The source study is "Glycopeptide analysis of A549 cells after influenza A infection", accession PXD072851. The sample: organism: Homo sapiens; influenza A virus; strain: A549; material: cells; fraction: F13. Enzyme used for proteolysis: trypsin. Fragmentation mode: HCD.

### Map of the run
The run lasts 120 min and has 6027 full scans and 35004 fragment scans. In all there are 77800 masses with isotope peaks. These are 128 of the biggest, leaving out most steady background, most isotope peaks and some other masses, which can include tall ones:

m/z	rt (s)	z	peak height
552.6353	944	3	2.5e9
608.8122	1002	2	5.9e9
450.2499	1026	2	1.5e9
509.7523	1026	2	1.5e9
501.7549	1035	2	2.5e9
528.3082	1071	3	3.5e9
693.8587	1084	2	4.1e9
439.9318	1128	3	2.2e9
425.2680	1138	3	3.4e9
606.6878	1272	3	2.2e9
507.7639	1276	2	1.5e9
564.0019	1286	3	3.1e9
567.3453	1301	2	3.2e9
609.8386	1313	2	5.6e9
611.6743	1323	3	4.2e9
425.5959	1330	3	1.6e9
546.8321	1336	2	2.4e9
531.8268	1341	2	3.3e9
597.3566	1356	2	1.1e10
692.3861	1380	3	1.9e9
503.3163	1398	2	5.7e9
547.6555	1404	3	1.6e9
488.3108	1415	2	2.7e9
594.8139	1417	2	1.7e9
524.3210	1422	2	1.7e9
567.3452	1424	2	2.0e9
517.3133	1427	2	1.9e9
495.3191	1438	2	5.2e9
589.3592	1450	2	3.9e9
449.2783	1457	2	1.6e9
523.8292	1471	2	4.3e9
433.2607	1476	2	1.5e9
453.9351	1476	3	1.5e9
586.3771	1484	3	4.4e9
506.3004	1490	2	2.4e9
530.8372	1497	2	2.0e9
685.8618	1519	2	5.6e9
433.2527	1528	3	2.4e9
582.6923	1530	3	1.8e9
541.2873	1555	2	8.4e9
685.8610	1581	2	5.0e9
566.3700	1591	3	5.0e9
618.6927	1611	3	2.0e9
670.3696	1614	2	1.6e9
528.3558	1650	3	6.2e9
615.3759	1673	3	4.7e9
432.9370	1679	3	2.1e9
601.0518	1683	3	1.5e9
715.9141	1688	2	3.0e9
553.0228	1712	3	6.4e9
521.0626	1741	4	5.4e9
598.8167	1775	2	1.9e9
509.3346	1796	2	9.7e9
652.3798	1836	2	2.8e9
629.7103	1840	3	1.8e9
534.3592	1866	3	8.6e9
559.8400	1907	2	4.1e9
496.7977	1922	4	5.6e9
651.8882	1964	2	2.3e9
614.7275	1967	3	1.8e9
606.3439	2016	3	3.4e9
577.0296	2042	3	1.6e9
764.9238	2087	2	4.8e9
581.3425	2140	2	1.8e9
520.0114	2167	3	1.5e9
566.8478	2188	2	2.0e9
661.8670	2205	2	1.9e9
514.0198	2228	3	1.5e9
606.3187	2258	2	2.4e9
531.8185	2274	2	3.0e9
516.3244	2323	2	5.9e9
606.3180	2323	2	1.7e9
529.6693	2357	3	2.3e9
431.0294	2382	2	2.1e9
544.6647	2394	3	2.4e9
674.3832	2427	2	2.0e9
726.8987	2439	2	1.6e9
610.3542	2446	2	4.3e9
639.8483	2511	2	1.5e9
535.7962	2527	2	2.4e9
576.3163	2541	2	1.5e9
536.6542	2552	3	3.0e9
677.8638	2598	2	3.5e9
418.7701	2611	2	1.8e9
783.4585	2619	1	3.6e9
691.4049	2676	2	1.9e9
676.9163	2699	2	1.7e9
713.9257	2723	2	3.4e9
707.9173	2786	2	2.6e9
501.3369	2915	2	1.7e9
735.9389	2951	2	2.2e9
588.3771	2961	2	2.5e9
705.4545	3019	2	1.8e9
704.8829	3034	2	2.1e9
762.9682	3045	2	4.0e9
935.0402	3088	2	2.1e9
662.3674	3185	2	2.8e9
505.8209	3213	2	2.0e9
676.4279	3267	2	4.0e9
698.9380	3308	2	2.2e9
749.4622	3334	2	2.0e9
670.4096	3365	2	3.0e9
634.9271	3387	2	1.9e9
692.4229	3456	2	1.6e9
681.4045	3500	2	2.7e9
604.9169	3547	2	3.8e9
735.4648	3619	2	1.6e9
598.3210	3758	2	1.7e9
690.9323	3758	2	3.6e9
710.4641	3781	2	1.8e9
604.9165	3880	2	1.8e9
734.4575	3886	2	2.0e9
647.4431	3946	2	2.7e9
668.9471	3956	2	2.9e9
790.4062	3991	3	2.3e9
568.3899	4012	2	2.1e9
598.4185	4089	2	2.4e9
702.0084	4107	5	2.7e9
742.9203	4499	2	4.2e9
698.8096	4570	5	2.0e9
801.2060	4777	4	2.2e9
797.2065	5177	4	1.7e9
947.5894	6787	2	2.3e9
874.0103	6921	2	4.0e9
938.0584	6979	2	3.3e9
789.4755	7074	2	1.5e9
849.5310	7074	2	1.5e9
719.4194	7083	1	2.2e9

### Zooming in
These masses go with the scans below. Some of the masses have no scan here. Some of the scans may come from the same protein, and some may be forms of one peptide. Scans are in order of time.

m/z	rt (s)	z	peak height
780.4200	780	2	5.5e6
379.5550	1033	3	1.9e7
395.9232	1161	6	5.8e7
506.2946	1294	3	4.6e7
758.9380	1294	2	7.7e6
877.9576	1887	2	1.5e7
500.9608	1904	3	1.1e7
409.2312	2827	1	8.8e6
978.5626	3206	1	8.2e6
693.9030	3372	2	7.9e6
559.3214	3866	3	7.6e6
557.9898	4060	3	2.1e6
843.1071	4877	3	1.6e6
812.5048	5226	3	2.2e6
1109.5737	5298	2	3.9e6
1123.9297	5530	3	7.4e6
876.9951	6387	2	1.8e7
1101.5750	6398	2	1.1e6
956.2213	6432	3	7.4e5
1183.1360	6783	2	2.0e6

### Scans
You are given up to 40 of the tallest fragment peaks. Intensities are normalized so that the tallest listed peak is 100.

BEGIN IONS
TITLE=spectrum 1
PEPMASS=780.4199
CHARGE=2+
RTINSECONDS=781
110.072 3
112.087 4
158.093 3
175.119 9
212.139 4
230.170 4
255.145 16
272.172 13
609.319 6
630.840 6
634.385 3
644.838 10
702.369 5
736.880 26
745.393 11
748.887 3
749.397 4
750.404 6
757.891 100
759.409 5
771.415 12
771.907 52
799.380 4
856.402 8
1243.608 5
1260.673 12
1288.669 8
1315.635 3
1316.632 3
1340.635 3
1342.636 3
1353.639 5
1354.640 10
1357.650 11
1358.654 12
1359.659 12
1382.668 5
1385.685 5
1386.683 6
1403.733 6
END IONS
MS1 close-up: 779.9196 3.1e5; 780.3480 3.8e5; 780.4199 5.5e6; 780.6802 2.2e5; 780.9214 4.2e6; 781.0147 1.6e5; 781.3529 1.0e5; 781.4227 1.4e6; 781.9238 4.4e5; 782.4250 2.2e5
Interpretation: [+304.2071]-GTGR[+28.0313]GGGGGGGGGAPR
How sure: doubtful, 35%
Other possibilities: n/a
Peak assignments: precursor-NH3 2+ 771.907, y2-NH3 255.145, y2 272.172, precursor-H2O 2+ 771.415, a14 1260.673, b14 2+ 644.838, y1 175.119, b14 1288.669, y12 856.402, b13 2+ 609.319, immonium R-NH3 112.087, y11 799.380, y1-NH3 158.093

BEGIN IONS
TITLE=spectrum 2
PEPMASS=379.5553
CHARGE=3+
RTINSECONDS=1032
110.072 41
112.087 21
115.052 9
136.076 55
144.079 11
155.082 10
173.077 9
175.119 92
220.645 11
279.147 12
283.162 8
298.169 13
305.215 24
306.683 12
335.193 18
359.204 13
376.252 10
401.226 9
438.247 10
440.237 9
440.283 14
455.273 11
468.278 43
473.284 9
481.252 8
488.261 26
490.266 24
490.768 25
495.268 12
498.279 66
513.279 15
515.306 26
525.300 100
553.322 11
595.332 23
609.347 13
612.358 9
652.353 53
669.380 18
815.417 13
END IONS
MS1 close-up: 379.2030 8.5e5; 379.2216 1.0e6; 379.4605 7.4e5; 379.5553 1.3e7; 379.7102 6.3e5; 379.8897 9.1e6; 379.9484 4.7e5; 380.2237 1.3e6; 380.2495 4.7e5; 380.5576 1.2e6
Interpretation: [+304.2071]-YGPPSRR
How sure: confident, 98%
Other possibilities: n/a
Peak assignments: b2 525.300, y1 175.119, y4-NH3 498.279, immonium Y 136.076, y6-NH3 652.353, b1 468.278, y4 515.306, intact tag 305.215, y5-NH3 595.332, immonium R-NH3 112.087, y6 669.380, y6 2+ 335.193, a1 440.283, y5-NH3 2+ 298.169, y5 2+ 306.683, int GP 155.082, int PPSR 438.247, y3-NH3 401.226, y5 612.358

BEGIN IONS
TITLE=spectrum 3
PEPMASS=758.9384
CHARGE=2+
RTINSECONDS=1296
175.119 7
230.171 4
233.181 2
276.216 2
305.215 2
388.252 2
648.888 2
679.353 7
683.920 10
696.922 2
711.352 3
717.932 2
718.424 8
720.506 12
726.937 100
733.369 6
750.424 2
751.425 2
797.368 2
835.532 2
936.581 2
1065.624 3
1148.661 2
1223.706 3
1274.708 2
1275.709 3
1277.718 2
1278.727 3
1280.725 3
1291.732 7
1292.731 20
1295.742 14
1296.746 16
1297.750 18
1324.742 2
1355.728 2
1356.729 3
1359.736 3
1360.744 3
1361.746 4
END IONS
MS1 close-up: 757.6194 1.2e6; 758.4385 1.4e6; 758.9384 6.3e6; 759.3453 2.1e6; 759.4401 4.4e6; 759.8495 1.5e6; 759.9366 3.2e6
Interpretation: [+304.2071]-M[+15.9949]ETDIK[+304.2071]R
How sure: fairly confident, 90%
Other possibilities: n/a
Peak assignments: precursor-CH4SO 2+ 726.937, y3 720.506, y1 175.119, b4-CH4SO 733.369, y6 1065.624, y5 936.581, intact tag 305.215, precursor-NH3 2+ 750.424, b6-H2O 1324.742, b4 797.368, y4 835.532

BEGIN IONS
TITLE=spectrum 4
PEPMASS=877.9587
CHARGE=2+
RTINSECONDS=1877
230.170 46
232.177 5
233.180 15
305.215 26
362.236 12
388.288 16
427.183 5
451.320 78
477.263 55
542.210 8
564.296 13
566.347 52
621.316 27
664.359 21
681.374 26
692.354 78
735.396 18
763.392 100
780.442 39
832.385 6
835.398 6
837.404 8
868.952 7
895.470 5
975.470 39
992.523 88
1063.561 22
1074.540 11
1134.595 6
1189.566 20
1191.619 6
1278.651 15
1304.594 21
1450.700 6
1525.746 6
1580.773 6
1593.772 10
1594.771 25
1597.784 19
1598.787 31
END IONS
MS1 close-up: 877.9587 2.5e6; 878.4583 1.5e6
Interpretation: [+304.2071]-GDSGAAPDVDDK[+304.2071]
How sure: confident, 99%
Other possibilities: n/a
Peak assignments: b6 763.392, y6 992.523, b5 692.354, y1 451.320, b2 477.263, y2 566.347, y4 780.442, b8 975.470, b4 621.316, intact tag 305.215, y3 681.374, y7 1063.561, a5 664.359, b11 1304.594, b10 1189.566, a6 735.396, y10 1278.651, b3 564.296, b1 362.236, b9 1074.540, int PDVDD 542.210, precursor-H2O 2+ 868.952, y9 1191.619, y8 1134.595, int PDVD 427.183, y5 895.470

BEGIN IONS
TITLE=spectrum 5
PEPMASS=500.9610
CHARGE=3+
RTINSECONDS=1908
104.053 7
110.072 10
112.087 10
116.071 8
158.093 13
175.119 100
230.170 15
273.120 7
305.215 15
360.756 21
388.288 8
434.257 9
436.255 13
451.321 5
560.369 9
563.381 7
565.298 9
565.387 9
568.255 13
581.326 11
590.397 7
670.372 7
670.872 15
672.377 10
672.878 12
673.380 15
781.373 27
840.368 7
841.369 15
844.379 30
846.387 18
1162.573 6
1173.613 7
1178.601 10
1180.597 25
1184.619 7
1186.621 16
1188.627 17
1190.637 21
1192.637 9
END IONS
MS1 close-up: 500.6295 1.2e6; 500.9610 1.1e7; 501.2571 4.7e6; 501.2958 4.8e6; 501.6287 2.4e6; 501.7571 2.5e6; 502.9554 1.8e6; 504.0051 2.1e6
Interpretation: [+304.2071]-METDIK[+304.2071]R
How sure: tentative, 60%
Other possibilities: [+304.2071]-EMSEK[+304.2071]IR (doubtful, 15%); [+304.2071]-MEESLK[+304.2071]R (doubtful, 10%); [+304.2071]-MEDTLK[+304.2071]R (doubtful, 5%)
Peak assignments, taking the likeliest candidate: y1 175.119, b4 781.373, y3 2+ 360.756, intact tag 305.215, y1-NH3 158.093, b1 436.255, immonium R-NH3 112.087, b2 565.298, immonium M 104.053, y2-NH3 590.397

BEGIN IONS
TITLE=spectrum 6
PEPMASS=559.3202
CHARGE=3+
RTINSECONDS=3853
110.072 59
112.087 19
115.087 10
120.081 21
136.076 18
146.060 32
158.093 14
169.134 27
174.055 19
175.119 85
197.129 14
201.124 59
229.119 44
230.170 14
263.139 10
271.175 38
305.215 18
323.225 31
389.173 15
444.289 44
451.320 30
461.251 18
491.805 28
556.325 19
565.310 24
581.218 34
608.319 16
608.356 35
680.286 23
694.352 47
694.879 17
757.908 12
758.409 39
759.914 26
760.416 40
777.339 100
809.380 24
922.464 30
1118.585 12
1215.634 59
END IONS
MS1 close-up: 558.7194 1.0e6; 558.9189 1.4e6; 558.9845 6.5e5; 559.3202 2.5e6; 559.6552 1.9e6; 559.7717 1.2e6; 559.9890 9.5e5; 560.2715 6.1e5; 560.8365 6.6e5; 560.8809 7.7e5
Interpretation: [+304.2071]-RPPVLDESW[+3.9949]IR
How sure: fairly confident, 90%
Other possibilities: n/a
Peak assignments: y1 175.119, y10 1215.634, y5 694.352, y2-NH3 271.175, y7 922.464, b6 2+ 491.805, y6 809.380, y4 565.310, b7 2+ 556.325, immonium R-NH3 112.087, y3-NH3 461.251, intact tag 305.215, b9 2+ 694.879, y10 2+ 608.319, y1-NH3 158.093, y9 1118.585

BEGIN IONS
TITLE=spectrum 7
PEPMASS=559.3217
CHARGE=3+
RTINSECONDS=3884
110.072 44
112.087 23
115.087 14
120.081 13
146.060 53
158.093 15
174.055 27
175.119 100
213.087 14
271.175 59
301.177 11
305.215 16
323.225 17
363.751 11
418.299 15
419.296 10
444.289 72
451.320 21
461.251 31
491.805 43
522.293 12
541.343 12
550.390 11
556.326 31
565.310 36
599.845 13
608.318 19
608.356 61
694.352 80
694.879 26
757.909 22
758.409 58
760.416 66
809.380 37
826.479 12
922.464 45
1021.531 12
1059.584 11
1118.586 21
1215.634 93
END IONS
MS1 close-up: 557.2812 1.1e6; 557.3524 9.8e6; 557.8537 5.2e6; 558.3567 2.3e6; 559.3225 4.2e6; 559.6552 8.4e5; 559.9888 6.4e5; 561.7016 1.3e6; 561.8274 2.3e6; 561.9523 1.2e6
The same precursor as scan 6. The peaks in common include scan 6's y1, y4, y5, y6, y7, y9, y10 and y10 2+.
Interpretation: [+304.2071]-RPPVLDESW[+3.9949]IR
How sure: fairly confident, 90%
Other possibilities: n/a
Peak assignments: y1 175.119, y10 1215.634, y5 694.352, y2-NH3 271.175, y7 922.464, b6 2+ 491.805, y6 809.380, y4 565.310, y3-NH3 461.251, b7 2+ 556.326, b9 2+ 694.879, immonium R-NH3 112.087, y9 1118.586, y10 2+ 608.318, intact tag 305.215, y1-NH3 158.093, b8 2+ 599.845, int PPVLD 522.293, b2-NH3 541.343, y8 1021.531

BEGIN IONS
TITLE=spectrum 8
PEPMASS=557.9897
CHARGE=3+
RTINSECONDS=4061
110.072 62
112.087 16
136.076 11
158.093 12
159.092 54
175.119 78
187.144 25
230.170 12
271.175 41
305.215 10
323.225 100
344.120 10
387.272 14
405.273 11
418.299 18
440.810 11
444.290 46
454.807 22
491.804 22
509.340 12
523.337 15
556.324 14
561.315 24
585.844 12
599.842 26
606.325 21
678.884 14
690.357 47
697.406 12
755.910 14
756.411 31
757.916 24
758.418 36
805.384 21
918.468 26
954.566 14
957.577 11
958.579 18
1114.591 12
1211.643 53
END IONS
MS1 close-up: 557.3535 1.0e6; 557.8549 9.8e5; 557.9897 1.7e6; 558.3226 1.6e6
Compared with scan 6, this peptide measures about 3.99 Da lighter. Recurring here: that scan's b6 2+, b7 2+ and y1. Moved by the same mass: that scan's y4 to 561.315, y5 to 690.357, y6 to 805.384, y7 to 918.468, y9 to 1114.591.
Interpretation: [+304.2071]-RPPVLDESWIR
How sure: confident, 99%
Other possibilities: n/a
Peak assignments: y1 175.119, immonium W 159.092, y10 1211.643, y5 690.357, y2-NH3 271.175, b8 2+ 599.842, y7 918.468, y4 561.315, b6 2+ 491.804, y6 805.384, y10 2+ 606.325, immonium R-NH3 112.087, b7 2+ 556.324, y1-NH3 158.093, y9 1114.591, intact tag 305.215

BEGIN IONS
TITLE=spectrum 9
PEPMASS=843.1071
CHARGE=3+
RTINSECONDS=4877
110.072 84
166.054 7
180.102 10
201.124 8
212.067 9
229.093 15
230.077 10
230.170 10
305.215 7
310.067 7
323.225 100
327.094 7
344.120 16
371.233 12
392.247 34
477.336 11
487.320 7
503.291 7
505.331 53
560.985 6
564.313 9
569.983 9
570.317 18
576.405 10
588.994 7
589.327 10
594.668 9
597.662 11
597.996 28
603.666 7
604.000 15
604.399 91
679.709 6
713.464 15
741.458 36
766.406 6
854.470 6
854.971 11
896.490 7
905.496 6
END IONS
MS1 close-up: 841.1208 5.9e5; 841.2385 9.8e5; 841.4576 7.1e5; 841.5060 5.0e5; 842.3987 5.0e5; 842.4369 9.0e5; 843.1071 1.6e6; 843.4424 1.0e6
Interpretation: unidentified

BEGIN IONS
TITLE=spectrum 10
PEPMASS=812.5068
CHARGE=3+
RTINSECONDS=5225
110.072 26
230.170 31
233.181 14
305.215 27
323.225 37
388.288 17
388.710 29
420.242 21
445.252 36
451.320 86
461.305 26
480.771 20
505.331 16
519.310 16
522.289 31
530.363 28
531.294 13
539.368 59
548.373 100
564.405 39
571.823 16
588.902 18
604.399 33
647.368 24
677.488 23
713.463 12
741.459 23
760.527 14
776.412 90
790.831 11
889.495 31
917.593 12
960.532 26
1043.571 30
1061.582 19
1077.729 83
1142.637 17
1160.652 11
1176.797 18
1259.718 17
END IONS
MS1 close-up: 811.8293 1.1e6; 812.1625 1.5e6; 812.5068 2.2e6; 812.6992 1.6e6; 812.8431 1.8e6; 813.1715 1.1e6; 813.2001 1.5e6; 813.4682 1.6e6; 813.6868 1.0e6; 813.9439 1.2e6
Interpretation: [+304.2071]-DVQEIATVVVPK[+304.2071]PK[+304.2071]
How sure: confident, 99%
Other possibilities: n/a
Peak assignments: y2 548.373, b4 776.412, y1 451.320, y4 1077.729, y4 2+ 539.368, b5 889.495, b7-H2O 1043.571, y2-H2O 530.363, intact tag 305.215, b6 960.532, b3 647.368, b1 420.242, b7 1061.582, y5 2+ 588.902, y5 1176.797, b8-H2O 1142.637, b9 1259.718, b2 519.310, b8 1160.652

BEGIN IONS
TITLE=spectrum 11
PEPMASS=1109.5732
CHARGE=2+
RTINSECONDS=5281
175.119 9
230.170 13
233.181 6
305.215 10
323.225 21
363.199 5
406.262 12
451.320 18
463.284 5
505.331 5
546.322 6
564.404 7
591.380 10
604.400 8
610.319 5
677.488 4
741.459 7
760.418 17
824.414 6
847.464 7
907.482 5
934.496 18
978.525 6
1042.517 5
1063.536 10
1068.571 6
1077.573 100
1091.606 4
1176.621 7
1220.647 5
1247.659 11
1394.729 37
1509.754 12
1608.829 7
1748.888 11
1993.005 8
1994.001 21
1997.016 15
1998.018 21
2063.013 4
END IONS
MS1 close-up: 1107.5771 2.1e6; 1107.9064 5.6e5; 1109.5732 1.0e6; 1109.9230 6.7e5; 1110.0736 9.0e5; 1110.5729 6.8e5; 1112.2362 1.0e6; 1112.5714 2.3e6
Interpretation: [+304.2071]-TGM[+15.9949]VDFALESGGGSILSTR
How sure: confident, 99%
Other possibilities: n/a
Peak assignments: precursor-CH4SO 2+ 1077.573, y14 1394.729, y10 934.496, b5-CH4SO 760.418, b1 406.262, y15 1509.754, y13 1247.659, y18-CH4SO 1748.888, y11 1063.536, intact tag 305.215, y1 175.119, y16 1608.829, y12 1176.621, y9 847.464, b7-CH4SO 978.525, b3-CH4SO 546.322, b5 824.414, b9-CH4SO 1220.647, b2 463.284, b7 1042.517, y3 363.199, b6-CH4SO 907.482, b3 610.319, b8-CH4SO 1091.606

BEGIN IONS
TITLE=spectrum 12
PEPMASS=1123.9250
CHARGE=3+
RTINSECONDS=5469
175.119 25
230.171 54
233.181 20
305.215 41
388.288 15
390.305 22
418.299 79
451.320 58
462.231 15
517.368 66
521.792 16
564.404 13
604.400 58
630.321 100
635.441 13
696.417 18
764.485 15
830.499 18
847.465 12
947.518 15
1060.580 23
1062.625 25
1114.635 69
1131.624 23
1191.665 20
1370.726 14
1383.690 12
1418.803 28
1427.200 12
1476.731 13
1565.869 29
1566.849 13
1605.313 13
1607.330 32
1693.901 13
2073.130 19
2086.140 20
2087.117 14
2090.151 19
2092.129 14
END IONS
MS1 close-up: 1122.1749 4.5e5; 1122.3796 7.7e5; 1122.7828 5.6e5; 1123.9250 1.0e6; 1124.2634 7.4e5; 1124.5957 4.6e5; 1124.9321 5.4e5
Interpretation: [+304.2071]-LVSPETEASEESLQFNLEK[+304.2071]PATGER
How sure: confident, 99%
Other possibilities: n/a
Peak assignments: y6 630.321, b1 418.299, b2 517.368, b3 604.400, intact tag 305.215, y11 1565.869, y10 1418.803, y1 175.119, y7 1062.625, b7 1060.580, b8 1131.624, a1 390.305, y8 1191.665, b5 830.499, y14 2+ 947.518, y4 462.231, b19 2+ 1370.726, y12 1693.901, b11 1476.731, y22 2+ 1383.690, y23 2+ 1427.200, y12 2+ 847.465

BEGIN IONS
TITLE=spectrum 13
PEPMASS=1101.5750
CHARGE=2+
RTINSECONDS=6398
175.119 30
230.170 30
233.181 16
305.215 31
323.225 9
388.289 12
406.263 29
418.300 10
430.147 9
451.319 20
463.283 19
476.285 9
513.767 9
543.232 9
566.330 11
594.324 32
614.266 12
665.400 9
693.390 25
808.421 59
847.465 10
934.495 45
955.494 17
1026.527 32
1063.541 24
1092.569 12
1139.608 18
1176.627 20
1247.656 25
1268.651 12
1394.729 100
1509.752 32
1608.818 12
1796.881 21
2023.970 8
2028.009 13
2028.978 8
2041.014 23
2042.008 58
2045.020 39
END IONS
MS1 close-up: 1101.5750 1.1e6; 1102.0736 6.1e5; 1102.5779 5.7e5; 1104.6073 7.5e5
Compared with scan 11, the neutral mass is about 16.00 Da lighter. The peaks in common include that scan's y9, y10, y11, y12, y13, y14, y15 and y16. Moved by the same mass: that scan's b3 to 594.324, b5 to 808.421, b7 to 1026.527.
Interpretation: [+304.2071]-TGMVDFALESGGGSILSTR
How sure: confident, 99%
Other possibilities: n/a
Peak assignments: y14 1394.729, b5 808.421, y10 934.495, b3 594.324, b7 1026.527, y15 1509.752, intact tag 305.215, y1 175.119, b1 406.263, b4 693.390, y13 1247.656, y11 1063.541, y18 1796.881, y12 1176.627, b2 463.283, b8 1139.608, b6 955.494, b18 2028.009, y16 1608.818, precursor-H2O 2+ 1092.569, b9 1268.651, a3 566.330, y9 847.465, y4 476.285, a4 665.400

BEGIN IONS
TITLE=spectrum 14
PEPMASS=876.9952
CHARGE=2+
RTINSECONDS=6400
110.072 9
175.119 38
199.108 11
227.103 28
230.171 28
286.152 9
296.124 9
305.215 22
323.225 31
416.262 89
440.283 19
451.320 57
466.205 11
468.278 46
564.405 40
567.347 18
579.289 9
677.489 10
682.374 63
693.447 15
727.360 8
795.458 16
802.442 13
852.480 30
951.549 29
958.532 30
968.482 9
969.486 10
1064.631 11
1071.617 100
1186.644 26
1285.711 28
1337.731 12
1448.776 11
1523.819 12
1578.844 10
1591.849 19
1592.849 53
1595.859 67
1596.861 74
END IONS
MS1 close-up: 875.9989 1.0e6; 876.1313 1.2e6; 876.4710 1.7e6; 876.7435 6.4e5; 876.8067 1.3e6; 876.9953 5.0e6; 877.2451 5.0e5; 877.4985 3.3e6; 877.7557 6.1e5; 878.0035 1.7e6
Interpretation: [+304.2071]-YVDIGVLASDLQR
How sure: confident, 99%
Other possibilities: n/a
Peak assignments: y10 1071.617, y3 416.262, b3 682.374, b1 468.278, y1 175.119, b5 852.480, y9 958.532, b6 951.549, y12 1285.711, y11 1186.644, intact tag 305.215, a1 440.283, b2 567.347, b4 795.458, y7 802.442, b10 1337.731, b7 1064.631, y2-NH3 286.152

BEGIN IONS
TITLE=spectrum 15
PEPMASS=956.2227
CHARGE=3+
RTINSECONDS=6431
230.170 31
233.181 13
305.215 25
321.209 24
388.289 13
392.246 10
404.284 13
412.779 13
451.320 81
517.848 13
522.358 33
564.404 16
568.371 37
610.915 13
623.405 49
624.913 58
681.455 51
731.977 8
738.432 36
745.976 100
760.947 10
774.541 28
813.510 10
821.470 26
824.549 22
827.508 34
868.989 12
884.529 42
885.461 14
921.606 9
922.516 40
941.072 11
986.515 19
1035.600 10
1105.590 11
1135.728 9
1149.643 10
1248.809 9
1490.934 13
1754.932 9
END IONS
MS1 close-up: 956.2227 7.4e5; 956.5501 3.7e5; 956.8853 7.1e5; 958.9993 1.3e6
Interpretation: [+304.2071]-SK[+304.2071]PLTLLEYNLTM[+15.9949]DTAK[+304.2071]
How sure: confident, 99%
Other possibilities: n/a
Peak assignments: b8 2+ 745.976, y1 451.320, b6 2+ 624.913, b7 2+ 681.455, y3 623.405, b10 2+ 884.529, y6-CH4SO 922.516, b5 2+ 568.371, y4 738.432, b9 2+ 827.508, y2 522.358, y5-CH4SO 821.470, intact tag 305.215, b2 824.549, y6 986.515, y5 885.461, b2 2+ 412.779, b8 1490.934, b4 2+ 517.848, b11 2+ 941.072, b1 392.246, y7-CH4SO 1035.600, y8-CH4SO 1149.643, b5 1135.728, b6 1248.809, b3 921.606

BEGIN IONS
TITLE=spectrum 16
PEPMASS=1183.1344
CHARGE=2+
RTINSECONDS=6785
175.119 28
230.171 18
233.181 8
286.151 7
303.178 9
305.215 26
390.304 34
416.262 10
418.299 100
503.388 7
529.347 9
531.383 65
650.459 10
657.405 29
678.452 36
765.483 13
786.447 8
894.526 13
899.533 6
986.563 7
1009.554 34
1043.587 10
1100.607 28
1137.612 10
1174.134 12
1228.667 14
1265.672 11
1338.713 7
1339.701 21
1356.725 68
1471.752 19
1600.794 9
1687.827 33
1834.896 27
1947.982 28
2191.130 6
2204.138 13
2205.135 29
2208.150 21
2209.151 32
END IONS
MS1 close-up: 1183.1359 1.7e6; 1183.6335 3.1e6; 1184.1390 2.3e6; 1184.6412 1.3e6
Interpretation: [+304.2071]-LLFSEDQQGGSLEQLLQR
How sure: confident, 99%
Other possibilities: n/a
Peak assignments: b1 418.299, y12 1356.725, b2 531.383, b3 678.452, b6 1009.554, a1 390.304, y15 1687.827, y5 657.405, y1 175.119, y10 1100.607, y17 1947.982, y16 1834.896, intact tag 305.215, y12-NH3 1339.701, y13 1471.752, y11 1228.667, b5 894.526, b4 765.483, precursor-H2O 2+ 1174.134, b8 1265.672, y3 416.262, b7 1137.612, y9 1043.587, a3 650.459, y4 529.347, y14 1600.794, y2 303.178, y6 786.447, a2 503.388, y8 986.563, y12-H2O 1338.713, y2-NH3 286.151, y7 899.533

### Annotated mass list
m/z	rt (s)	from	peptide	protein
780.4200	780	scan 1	[+304.2071]-GTGR[+28.0313]GGGGGGGGGAPR (only a guess)	SRSF1, if the peptide is right
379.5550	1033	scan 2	[+304.2071]-YGPPSRR	SRSF1
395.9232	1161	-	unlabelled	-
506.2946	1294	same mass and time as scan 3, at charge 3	[+304.2071]-M[+15.9949]ETDIK[+304.2071]R	LLPH
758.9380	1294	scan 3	[+304.2071]-M[+15.9949]ETDIK[+304.2071]R	LLPH
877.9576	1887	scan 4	[+304.2071]-GDSGAAPDVDDK[+304.2071]	TP53BP1
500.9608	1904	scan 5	[+304.2071]-METDIK[+304.2071]R (uncertain)	LLPH, if the peptide is right
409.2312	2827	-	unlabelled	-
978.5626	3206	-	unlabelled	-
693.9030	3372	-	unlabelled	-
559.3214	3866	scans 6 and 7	[+304.2071]-RPPVLDESW[+3.9949]IR	SUN1
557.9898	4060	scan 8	[+304.2071]-RPPVLDESWIR	SUN1
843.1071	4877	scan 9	unlabelled	-
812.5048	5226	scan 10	[+304.2071]-DVQEIATVVVPK[+304.2071]PK[+304.2071]	LLPH
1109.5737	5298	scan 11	[+304.2071]-TGM[+15.9949]VDFALESGGGSILSTR	SUN1
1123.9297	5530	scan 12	[+304.2071]-LVSPETEASEESLQFNLEK[+304.2071]PATGER	TP53BP1
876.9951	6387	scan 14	[+304.2071]-YVDIGVLASDLQR	NVL
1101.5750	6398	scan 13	[+304.2071]-TGMVDFALESGGGSILSTR	SUN1
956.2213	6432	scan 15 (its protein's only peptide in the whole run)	[+304.2071]-SK[+304.2071]PLTLLEYNLTM[+15.9949]DTAK[+304.2071]	WDR7 (rests on one peptide)
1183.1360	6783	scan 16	[+304.2071]-LLFSEDQQGGSLEQLLQR	SUN1

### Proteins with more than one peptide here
- Scans 3 and 10: 2 peptides of Protein LLP homolog (LLPH, Q9BRT6). These scans cover residues 43-56 and 75-81 of its 129 residues. Scan 5 may belong here too.
- Scans 4 and 12: 2 peptides of TP53-binding protein 1 (TP53BP1, Q12888). These scans cover residues 973-984 and 991-1015 of its 1972 residues.
- Scans 6, 7, 8, 11, 13 and 16: 3 peptides of SUN domain-containing protein 1 (SUN1, O94901). These scans cover residues 131-141, 519-536 and 611-629 of its 785 residues.